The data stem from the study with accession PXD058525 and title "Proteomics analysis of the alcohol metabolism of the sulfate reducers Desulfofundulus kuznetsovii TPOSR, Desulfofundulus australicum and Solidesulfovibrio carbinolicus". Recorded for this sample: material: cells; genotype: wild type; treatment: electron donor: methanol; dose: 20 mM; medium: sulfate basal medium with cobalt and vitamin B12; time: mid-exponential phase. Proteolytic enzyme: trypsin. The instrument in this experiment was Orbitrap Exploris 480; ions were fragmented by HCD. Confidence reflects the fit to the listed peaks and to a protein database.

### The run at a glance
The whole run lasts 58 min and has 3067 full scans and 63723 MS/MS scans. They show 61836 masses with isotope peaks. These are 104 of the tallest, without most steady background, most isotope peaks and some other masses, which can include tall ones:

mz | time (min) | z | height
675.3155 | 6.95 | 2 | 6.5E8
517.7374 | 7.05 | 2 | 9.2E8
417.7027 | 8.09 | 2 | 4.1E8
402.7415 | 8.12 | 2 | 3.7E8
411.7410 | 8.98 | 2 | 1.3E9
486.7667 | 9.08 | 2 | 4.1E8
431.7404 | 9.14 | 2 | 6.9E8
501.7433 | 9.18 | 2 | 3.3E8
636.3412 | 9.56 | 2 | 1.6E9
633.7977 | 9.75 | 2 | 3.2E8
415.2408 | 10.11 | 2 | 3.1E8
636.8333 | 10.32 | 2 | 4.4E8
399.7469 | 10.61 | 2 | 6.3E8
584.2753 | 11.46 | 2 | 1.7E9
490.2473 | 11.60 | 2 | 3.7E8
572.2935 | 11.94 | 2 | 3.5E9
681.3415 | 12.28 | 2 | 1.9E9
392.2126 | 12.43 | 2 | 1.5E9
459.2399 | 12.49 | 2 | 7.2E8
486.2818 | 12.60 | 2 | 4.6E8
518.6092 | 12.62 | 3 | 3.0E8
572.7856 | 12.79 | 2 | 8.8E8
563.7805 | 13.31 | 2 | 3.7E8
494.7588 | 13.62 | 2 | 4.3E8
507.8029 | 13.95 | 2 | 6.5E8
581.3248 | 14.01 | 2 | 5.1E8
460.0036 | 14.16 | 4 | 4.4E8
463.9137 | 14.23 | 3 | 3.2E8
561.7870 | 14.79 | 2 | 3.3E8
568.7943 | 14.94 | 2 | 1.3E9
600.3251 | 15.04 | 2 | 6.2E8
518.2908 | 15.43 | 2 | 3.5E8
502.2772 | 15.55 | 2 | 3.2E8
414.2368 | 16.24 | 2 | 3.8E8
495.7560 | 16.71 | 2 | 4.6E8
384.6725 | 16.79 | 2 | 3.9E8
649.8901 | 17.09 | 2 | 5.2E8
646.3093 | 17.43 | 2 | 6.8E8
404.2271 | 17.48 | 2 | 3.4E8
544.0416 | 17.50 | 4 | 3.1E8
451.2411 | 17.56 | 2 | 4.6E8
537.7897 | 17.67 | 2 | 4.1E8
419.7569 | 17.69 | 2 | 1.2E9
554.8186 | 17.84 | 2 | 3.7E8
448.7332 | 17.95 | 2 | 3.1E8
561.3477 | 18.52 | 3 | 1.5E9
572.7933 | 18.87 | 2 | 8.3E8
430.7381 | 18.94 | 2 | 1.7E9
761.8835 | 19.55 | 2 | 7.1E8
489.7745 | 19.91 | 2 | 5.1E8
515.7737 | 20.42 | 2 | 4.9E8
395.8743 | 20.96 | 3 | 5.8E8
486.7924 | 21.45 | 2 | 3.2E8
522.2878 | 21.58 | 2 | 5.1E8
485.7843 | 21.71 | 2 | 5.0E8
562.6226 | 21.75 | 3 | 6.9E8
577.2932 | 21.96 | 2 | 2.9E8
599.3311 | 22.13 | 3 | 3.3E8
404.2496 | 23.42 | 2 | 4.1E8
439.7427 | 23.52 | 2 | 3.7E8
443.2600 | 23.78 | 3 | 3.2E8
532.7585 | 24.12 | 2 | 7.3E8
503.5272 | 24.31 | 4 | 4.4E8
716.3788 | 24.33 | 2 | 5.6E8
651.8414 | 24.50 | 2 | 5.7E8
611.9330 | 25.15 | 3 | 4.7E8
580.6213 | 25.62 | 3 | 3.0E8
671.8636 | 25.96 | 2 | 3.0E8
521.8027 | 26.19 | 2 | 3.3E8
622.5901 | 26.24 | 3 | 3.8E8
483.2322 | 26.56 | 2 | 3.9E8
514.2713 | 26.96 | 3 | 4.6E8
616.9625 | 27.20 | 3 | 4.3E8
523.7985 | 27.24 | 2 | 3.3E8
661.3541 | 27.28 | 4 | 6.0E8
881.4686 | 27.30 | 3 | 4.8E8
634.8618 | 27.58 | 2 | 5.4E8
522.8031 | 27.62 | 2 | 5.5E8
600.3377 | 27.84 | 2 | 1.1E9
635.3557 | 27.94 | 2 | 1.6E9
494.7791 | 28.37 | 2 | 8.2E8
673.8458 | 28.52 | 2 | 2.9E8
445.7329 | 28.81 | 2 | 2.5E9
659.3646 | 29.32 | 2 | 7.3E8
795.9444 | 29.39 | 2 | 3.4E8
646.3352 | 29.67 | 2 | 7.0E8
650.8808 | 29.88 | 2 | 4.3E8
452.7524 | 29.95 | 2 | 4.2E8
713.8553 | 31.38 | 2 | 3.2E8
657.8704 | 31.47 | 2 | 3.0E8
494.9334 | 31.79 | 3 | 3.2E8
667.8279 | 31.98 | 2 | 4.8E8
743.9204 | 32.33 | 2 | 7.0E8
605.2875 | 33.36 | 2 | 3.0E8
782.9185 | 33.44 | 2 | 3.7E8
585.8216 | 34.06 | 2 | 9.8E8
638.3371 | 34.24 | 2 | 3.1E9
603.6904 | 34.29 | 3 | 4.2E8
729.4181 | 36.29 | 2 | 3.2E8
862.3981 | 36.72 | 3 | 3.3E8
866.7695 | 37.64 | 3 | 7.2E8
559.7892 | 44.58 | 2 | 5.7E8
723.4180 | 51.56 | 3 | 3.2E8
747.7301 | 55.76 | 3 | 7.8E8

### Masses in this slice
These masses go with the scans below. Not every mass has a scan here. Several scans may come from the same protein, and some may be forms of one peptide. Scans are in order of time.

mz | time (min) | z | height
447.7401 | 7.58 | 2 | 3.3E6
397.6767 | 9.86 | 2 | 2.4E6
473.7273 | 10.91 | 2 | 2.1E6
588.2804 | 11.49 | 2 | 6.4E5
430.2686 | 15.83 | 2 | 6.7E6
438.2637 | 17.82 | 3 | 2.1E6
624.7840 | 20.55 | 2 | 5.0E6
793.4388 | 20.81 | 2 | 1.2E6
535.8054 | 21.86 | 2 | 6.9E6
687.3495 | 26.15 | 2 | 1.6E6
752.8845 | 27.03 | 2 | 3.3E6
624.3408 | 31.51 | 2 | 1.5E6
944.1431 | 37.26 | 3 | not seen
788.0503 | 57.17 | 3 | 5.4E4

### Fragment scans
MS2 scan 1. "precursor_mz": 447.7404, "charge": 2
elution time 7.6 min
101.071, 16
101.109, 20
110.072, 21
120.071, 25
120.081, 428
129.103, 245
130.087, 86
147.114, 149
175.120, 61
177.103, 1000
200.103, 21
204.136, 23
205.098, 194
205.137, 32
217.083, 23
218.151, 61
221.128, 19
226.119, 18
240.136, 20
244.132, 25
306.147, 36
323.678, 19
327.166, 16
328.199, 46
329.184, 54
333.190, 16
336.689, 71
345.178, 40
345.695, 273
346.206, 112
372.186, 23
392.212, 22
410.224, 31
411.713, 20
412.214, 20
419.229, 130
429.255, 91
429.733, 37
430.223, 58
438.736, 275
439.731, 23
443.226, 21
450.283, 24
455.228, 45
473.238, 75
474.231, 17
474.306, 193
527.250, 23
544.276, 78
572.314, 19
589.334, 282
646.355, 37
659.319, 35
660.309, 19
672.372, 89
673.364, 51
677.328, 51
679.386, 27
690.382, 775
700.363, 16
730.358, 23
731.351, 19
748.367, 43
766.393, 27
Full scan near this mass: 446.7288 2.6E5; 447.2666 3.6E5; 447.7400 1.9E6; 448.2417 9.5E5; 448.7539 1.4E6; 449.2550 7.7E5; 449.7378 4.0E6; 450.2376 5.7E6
Matched peaks: imm Q (101.071); imm K (101.109); imm F (120.081); y(1)-H2O (129.103); y(1)-NH3 (130.087); y(1) (147.114); a(2) (177.103); internal QA (200.103); b(2) (205.098); internal TD (217.083); y(2) (218.151); internal DK (244.132); b(3) (306.147); internal TDK-H2O (327.166); y(3)-H2O (328.199); y(3)-NH3 (329.184); y(6)-H2O^2+ (336.689); internal TDK (345.178); y(6)^2+ (345.695); y(3) (346.206); y(7)-H2O^2+ (410.224); y(7)^2+ (419.229); parent-H2O^2+ (438.736); internal DKQA (443.226); internal TDKQ (473.238); y(4) (474.306); y(5) (589.334); b(6)-H2O (659.319); b(6)-NH3 (660.309); y(6)-H2O (672.372); b(6) (677.328); y(6) (690.382); b(7)-H2O (730.358); b(7) (748.367)
Candidates:
  GFTDKQAK [0.99]
Protein: Aldo/keto reductase (C3Y92_12665, A0A4V0YQZ6, Solidesulfovibrio carbinolicus)

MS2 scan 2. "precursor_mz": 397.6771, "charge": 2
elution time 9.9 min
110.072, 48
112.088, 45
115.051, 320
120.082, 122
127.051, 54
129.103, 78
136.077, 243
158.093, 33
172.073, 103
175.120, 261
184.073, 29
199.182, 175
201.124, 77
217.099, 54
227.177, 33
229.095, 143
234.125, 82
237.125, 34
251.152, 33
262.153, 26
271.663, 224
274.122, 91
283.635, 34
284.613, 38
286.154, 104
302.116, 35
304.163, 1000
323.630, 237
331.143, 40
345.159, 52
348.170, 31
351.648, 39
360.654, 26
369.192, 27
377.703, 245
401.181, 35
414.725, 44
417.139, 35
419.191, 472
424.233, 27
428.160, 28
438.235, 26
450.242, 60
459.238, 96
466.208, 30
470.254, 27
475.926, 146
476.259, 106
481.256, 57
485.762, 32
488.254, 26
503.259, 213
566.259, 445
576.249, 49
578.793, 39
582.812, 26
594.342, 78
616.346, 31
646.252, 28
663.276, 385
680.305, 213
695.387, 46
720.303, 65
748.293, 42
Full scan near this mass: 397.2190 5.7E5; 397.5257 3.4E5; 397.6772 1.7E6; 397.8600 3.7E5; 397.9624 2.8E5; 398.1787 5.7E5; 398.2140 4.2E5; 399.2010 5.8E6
Matched peaks: imm R-NH3 (112.088); b(2) (115.051); imm F (120.082); y(1)-NH3 (158.093); internal GN (172.073); y(1) (175.120); b(3) (229.095); y(4)^2+ (283.635); y(2)-H2O (286.154); y(2) (304.163); y(6)-NH3^2+ (360.654); y(3)-H2O (401.181); y(3) (419.191); y(4) (566.259); y(5)-NH3 (663.276); y(5) (680.305); y(6)-NH3 (720.303)
Candidates:
  GGNFDER [0.99]
Protein: Aldo/keto reductase (C3Y92_12665, A0A4V0YQZ6, Solidesulfovibrio carbinolicus)

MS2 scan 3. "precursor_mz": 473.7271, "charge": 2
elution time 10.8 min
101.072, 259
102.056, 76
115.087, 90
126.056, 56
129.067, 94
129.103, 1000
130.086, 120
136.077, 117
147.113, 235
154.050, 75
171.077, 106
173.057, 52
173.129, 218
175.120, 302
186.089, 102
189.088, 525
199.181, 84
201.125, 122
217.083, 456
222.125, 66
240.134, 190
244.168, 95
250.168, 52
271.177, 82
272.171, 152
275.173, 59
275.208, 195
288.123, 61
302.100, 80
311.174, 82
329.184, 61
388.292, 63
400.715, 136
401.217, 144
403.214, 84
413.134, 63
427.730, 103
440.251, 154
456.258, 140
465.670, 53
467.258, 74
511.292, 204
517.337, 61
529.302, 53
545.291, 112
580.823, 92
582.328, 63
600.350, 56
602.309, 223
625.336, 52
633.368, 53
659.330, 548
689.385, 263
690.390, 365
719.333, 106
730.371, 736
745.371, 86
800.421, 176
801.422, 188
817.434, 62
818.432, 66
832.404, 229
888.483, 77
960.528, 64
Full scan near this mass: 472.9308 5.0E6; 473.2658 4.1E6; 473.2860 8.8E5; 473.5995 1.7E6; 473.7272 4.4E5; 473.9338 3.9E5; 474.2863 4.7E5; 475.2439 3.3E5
Matched peaks: imm E (102.056); y(1) (175.120); internal AGG (186.089); a(2) (189.088); b(2) (217.083); y(2) (272.171); b(3) (288.123); y(3) (403.214); y(5) (545.291); y(6) (602.309); y(7) (659.330); y(8) (730.371)
Candidates:
  SEAGGAAMPR [0.99]
Protein: Aldo/keto reductase (C3Y92_12665, A0A4V0YQZ6, Solidesulfovibrio carbinolicus)
Likely also present: EKSLAAQGDELKK, 3+, precursor 472.93. Ions: y(1) (147.113); y(2) (275.208); y(3) (388.292); y(4) (517.337); b(5) (529.302); y(6) (689.385); y(8) (888.483)

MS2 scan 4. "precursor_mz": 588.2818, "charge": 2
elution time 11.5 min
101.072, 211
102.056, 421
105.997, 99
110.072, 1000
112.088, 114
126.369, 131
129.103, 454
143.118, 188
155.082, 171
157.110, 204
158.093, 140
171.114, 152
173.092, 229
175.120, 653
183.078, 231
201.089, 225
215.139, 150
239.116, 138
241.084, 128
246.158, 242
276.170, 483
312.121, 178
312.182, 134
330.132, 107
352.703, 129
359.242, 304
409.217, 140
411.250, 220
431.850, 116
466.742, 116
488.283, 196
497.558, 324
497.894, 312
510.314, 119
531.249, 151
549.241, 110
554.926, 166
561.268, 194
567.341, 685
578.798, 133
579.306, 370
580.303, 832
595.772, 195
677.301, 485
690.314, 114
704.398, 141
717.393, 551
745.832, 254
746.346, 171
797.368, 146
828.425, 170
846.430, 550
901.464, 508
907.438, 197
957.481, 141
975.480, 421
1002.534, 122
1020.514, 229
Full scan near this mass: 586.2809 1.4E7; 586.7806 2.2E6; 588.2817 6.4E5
Matched peaks: imm Q (101.072); a(1) (102.056); imm R-NH3 (112.088); y(1)-H2O (157.110); y(1)-NH3 (158.093); a(2) (173.092); y(1) (175.120); b(2)-H2O (183.078); b(2) (201.089); y(2) (246.158); b(3)-H2O (312.121); b(3) (330.132); y(3) (359.242); y(4) (488.283); y(6) (717.393); y(7)-H2O (828.425); y(7) (846.430); y(8)-H2O (957.481); y(8) (975.480)
Candidates:
  EAEEQTEIAR [0.99]
Protein: Chemotaxis protein (C3Y92_06960, A0A4P6HPB5, Solidesulfovibrio carbinolicus)

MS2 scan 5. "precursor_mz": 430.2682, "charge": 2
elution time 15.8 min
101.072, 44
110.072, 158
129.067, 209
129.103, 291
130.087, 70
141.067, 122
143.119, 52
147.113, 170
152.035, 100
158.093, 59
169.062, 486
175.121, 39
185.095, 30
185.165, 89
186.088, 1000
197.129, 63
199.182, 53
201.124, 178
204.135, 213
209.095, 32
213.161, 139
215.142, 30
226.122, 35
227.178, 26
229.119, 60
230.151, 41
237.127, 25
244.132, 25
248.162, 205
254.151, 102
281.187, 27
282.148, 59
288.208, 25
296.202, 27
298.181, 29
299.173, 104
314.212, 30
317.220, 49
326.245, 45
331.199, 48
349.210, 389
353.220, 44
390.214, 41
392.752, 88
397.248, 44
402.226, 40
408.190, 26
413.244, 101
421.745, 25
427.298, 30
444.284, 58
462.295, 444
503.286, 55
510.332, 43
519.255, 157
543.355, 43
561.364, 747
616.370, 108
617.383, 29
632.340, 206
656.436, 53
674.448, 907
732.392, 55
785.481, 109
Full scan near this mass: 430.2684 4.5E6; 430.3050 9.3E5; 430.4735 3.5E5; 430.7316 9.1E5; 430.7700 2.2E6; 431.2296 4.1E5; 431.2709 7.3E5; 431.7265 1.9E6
Matched peaks: imm Q (101.072); y(1)-H2O (129.103); y(1)-NH3 (130.087); y(1) (147.113); a(2) (158.093); b(2)-NH3 (169.062); internal IV-CO (185.165); b(2) (186.088); internal LT-H2O (197.129); internal IV (213.161); internal LT (215.142); y(2)-H2O (230.151); y(2) (248.162); y(5)^2+ (281.187); b(3)-NH3 (282.148); b(3) (299.173); internal VLT (314.212); internal IVL (326.245); y(3)-H2O (331.199); y(3) (349.210); y(7)-H2O^2+ (392.752); y(4)-H2O (444.284); y(4) (462.295); y(5)-H2O (543.355); y(5) (561.364); y(6)-H2O (656.436); y(6) (674.448); y(7)-NH3 (785.481)
Candidates:
  GQIVLTTK [0.99]
Protein: Aldo/keto reductase (C3Y92_12665, A0A4V0YQZ6, Solidesulfovibrio carbinolicus)

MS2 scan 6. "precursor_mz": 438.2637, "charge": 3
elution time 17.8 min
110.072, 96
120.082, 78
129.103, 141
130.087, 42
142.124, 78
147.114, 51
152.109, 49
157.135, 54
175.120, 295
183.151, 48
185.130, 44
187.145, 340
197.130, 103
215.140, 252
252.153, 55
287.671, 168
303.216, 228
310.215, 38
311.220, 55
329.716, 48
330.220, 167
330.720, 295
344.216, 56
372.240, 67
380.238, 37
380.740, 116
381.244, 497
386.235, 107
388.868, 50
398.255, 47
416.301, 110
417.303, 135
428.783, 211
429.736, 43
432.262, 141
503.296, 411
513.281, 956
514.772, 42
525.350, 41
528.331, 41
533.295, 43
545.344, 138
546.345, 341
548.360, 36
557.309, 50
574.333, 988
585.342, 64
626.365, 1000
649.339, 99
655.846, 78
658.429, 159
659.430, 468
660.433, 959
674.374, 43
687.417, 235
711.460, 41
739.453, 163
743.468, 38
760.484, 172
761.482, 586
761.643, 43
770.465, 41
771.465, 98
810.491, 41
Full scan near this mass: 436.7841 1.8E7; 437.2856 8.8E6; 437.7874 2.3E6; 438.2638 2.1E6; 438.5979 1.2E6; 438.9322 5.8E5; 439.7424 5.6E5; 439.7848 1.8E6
Matched peaks: y(2)^2+ (152.109); internal LA-CO (157.135); y(1) (175.120); internal LA (185.130); y(4)^2+ (252.153); y(5)^2+ (287.671); y(2) (303.216); y(6)^2+ (344.216); b(4)-H2O (380.238); b(4) (398.255); y(3) (432.262); y(4) (503.296); b(5) (513.281); y(5)-NH3 (557.309); y(5) (574.333); b(6) (626.365); y(6) (687.417); a(7) (711.460); b(7) (739.453); b(8) (810.491)
Candidates:
  RAVADLLAAEKR [0.99]
Protein: Aminotransferase (C3Y92_12810, A0A4P6I2J8, Solidesulfovibrio carbinolicus)

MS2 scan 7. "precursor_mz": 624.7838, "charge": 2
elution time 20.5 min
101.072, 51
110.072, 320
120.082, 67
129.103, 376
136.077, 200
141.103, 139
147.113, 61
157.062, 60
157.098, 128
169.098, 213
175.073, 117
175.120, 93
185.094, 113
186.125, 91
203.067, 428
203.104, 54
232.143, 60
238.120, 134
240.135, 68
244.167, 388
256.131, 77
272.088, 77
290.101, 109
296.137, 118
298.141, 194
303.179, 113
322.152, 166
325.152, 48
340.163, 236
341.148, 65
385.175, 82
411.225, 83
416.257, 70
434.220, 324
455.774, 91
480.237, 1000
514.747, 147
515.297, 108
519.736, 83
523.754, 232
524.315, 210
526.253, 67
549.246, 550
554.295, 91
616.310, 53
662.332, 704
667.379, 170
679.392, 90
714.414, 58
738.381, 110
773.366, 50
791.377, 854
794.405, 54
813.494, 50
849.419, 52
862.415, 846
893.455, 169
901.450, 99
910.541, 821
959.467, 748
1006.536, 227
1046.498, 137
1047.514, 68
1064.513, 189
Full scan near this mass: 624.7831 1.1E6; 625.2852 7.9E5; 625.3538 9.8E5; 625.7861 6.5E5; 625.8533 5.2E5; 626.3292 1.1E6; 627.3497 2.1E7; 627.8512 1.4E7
Matched peaks: internal PA-CO (141.103); internal SP-CO (157.098); internal PA (169.098); a(2) (175.073); y(1) (175.120); internal SP (185.094); b(2) (203.067); y(2) (232.143); internal SPA-H2O (238.120); internal SPA (256.131); b(3)-H2O (272.088); b(3) (290.101); internal PAE (298.141); y(3) (303.179); internal SPAE (385.175); internal PAEL (411.225); y(4) (434.220); y(9)^2+ (480.237); y(10)-H2O^2+ (514.747); y(10)^2+ (523.754); internal PAELD (526.253); y(5) (549.246); y(6) (662.332); y(7)-H2O (773.366); y(7) (791.377); y(8) (862.415); y(9) (959.467); y(10) (1046.498)
Candidates:
  SDSPAELDMAGR [0.99]
Protein: Aldo/keto reductase (C3Y92_12665, A0A4V0YQZ6, Solidesulfovibrio carbinolicus)

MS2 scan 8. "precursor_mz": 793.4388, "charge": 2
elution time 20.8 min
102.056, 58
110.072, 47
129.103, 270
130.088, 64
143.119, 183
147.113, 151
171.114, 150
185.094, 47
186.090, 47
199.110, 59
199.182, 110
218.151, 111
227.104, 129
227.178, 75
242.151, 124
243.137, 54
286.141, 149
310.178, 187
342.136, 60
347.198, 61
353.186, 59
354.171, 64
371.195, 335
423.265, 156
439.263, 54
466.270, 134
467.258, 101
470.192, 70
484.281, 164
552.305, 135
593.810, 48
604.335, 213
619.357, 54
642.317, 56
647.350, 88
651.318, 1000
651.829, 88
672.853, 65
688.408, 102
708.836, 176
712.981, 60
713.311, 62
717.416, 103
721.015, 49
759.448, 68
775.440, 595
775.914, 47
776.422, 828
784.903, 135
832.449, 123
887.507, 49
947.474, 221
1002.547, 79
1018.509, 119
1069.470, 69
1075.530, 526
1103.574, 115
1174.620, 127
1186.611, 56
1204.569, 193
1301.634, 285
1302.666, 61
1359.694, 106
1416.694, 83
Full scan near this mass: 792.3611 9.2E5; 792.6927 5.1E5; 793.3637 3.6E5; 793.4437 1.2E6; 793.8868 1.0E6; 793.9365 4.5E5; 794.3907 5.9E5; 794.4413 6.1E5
Matched peaks: y(1)-H2O (129.103); y(1)-NH3 (130.088); y(1) (147.113); a(2) (199.182); b(2) (227.178); b(5)-NH3 (466.270); y(14)^2+ (651.829); y(8) (688.408); y(9) (759.448); parent-NH3^2+ (784.903); y(10) (887.507); y(11) (1002.547); y(12) (1103.574); y(13) (1174.620); y(14) (1302.666); y(15) (1359.694)
Candidates:
  LIGQATDQAGGSGVALK [0.90]
Protein: Chemotaxis protein (C3Y92_06960, A0A4P6HPB5, Solidesulfovibrio carbinolicus)
Likely also present: AVDPEGADDIGTVEAK, 2+, precursor 793.89. Ions: b(2) (171.114); y(2) (218.151); b(3) (286.141); y(3) (347.198); y(6) (604.335); y(7) (717.416); y(8) (832.449); y(9) (947.474); y(10) (1018.509); y(11) (1075.530); y(13) (1301.634)

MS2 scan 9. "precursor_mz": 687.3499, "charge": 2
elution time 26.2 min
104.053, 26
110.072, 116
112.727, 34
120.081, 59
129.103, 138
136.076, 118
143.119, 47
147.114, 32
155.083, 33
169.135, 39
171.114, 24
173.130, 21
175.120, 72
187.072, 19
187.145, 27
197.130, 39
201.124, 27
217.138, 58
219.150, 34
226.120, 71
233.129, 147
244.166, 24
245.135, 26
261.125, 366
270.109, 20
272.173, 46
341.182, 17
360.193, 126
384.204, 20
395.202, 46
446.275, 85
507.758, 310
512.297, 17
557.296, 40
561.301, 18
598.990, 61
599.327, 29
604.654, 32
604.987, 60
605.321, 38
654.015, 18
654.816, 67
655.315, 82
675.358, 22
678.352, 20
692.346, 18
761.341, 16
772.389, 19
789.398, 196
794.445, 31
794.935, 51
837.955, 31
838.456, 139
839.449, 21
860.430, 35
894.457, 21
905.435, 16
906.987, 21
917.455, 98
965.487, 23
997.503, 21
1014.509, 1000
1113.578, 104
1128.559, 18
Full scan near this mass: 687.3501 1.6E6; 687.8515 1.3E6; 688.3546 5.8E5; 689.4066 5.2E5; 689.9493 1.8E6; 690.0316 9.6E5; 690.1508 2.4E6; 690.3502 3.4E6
Matched peaks: imm M (104.053); imm Y (136.076); internal VA-CO (143.119); internal PG (155.083); internal PV-CO (169.135); internal VA (171.114); y(1) (175.120); internal PV (197.130); internal PGA (226.120); a(2) (233.129); b(2) (261.125); b(3) (360.193); y(7)^2+ (395.202); y(4) (446.275); y(10)^2+ (507.758); y(11)^2+ (557.296); y(5) (561.301); parent-H2O^2+ (678.352); y(6) (692.346); y(7) (789.398); y(8) (860.430); y(9) (917.455); y(10) (1014.509); y(11) (1113.578)
Candidates:
  YPVPGAPMDVATR [0.99]
Protein: Aminotransferase (C3Y92_12810, A0A4P6I2J8, Solidesulfovibrio carbinolicus)

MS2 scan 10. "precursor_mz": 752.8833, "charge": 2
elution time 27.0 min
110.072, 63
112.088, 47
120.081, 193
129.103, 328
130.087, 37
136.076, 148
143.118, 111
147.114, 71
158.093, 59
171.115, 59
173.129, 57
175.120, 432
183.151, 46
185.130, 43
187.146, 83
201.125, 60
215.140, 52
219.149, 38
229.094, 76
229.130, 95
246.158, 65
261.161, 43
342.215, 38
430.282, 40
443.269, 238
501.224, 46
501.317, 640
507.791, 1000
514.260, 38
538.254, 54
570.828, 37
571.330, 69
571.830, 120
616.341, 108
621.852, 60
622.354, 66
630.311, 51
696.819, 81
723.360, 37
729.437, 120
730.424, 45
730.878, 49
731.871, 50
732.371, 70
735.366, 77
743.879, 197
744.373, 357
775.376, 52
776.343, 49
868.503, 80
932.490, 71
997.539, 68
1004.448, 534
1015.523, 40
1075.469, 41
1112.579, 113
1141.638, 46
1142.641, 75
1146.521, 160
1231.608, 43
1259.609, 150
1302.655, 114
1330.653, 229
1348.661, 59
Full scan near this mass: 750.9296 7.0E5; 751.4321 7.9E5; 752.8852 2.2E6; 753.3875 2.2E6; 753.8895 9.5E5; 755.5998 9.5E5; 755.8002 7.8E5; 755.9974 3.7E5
Matched peaks: imm R-NH3 (112.088); imm F (120.081); y(1)-NH3 (158.093); y(1) (175.120); internal AL (185.130); b(3) (229.094); y(2)-NH3 (229.130); y(2) (246.158); y(3)-NH3 (342.215); y(4) (430.282); y(8)^2+ (443.269); y(5) (501.317); y(9)^2+ (507.791); b(10)^2+ (538.254); y(6) (616.341); b(12)^2+ (630.311); y(7) (729.437); parent-H2O^2+ (743.879); parent-NH3^2+ (744.373); b(7) (776.343); y(8)-NH3 (868.503); y(9)-NH3 (997.539); b(9) (1004.448); b(10) (1075.469); y(10)-NH3 (1112.579); b(11) (1146.521); a(12) (1231.608); b(12) (1259.609); a(13) (1302.655); b(13) (1330.653)
Candidates:
  GGNFDERLDAALAR [0.99]
Protein: Aldo/keto reductase (C3Y92_12665, A0A4V0YQZ6, Solidesulfovibrio carbinolicus)

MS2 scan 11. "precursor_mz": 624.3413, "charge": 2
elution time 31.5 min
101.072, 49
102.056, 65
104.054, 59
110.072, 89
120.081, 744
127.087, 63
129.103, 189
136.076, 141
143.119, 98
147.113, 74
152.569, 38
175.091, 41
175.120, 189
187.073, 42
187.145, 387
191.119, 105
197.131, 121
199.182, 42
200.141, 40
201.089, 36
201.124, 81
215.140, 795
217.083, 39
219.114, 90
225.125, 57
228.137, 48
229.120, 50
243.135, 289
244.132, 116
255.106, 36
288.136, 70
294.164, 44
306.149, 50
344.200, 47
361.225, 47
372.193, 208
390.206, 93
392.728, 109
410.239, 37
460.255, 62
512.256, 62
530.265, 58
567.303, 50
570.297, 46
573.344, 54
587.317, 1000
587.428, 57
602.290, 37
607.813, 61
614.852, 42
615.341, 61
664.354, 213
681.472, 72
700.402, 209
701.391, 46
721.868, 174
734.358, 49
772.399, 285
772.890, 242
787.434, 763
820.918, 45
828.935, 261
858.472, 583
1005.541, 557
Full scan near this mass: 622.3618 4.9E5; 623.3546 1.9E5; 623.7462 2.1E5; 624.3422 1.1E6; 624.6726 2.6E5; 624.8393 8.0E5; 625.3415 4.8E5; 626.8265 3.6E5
Matched peaks: a(1) (102.056); imm F (120.081); y(1) (175.120); internal FA-CO (191.119); internal SL (201.124); a(2) (215.140); internal ES (217.083); internal FA (219.114); b(2)-H2O (225.125); b(2) (243.135); y(5)^2+ (294.164); y(3) (361.225); b(3)-H2O (372.193); b(3) (390.206); b(5)-H2O (530.265); y(5) (587.317); y(6) (700.402); y(7) (787.434); y(8) (858.472); y(9) (1005.541)
Candidates:
  ELFASLPESVR [0.99]
Protein: Aldo/keto reductase (C3Y92_12665, A0A4V0YQZ6, Solidesulfovibrio carbinolicus)

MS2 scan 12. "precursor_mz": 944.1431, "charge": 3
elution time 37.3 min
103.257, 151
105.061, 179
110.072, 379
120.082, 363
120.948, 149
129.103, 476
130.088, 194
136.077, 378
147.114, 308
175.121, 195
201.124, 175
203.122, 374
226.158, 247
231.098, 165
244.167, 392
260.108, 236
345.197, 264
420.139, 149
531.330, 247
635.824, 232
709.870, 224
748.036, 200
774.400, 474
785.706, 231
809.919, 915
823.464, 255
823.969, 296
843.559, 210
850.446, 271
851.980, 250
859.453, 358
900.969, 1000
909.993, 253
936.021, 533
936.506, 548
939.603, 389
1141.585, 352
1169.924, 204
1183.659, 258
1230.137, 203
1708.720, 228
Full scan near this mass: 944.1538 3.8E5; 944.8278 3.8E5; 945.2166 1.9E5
Matched peaks: no assignments
Candidates: none found

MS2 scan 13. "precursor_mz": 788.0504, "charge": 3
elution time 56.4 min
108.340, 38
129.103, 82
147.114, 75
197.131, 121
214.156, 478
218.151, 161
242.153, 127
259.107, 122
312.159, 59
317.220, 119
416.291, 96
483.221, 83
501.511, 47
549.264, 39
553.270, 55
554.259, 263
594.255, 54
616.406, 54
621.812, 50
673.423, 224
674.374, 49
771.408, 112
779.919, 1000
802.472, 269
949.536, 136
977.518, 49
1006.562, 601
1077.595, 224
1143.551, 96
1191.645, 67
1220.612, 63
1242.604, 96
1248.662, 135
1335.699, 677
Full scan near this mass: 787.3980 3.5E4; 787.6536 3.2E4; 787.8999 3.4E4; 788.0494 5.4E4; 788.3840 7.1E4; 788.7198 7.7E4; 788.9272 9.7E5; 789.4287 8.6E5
Matched peaks: no assignments
Candidates: no confident match
Several fragments fit a peptide of similar m/z: QISGNAGFEGSIVVAK, 2+, precursor 788.92. Ions: y(1) (147.114); y(2) (218.151); y(3) (317.220); y(6) (616.406); y(7) (673.423); y(8) (802.472); y(9) (949.536); y(10) (1006.562); y(11) (1077.595); y(12) (1191.645); y(13) (1248.662); y(14) (1335.699)

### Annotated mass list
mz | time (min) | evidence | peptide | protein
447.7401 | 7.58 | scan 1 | GFTDKQAK | Aldo/keto reductase (A0A4V0YQZ6)
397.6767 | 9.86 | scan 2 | GGNFDER | Aldo/keto reductase (A0A4V0YQZ6)
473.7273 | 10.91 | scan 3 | SEAGGAAMPR | Aldo/keto reductase (A0A4V0YQZ6)
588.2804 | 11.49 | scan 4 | EAEEQTEIAR | Chemotaxis protein (A0A4P6HPB5)
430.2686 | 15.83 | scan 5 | GQIVLTTK | Aldo/keto reductase (A0A4V0YQZ6)
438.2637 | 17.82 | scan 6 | RAVADLLAAEKR | Aminotransferase (A0A4P6I2J8)
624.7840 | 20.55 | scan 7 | SDSPAELDMAGR | Aldo/keto reductase (A0A4V0YQZ6)
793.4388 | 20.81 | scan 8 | LIGQATDQAGGSGVALK | Chemotaxis protein (A0A4P6HPB5)
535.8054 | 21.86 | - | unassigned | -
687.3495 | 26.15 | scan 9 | YPVPGAPMDVATR | Aminotransferase (A0A4P6I2J8)
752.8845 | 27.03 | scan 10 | GGNFDERLDAALAR | Aldo/keto reductase (A0A4V0YQZ6)
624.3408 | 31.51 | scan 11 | ELFASLPESVR | Aldo/keto reductase (A0A4V0YQZ6)
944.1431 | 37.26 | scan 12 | unassigned | -
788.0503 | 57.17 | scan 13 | unassigned | -

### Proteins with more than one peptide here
- Scans 1, 2, 3, 5, 7, 10 and 11: 7 peptides of Aldo/keto reductase (C3Y92_12665, A0A4V0YQZ6, Solidesulfovibrio carbinolicus). These scans cover residues 42-51, 117-124, 129-142, 247-258, 263-270 and 364-374 of its 407 residues.
- Scans 4 and 8: 2 peptides of Chemotaxis protein (C3Y92_06960, A0A4P6HPB5, Solidesulfovibrio carbinolicus). These scans cover residues 376-385 and 598-614 of its 689 residues.
- Scans 6 and 9: 2 peptides of Aminotransferase (C3Y92_12810, A0A4P6I2J8, Solidesulfovibrio carbinolicus). These scans cover residues 77-88 and 329-341 of its 389 residues.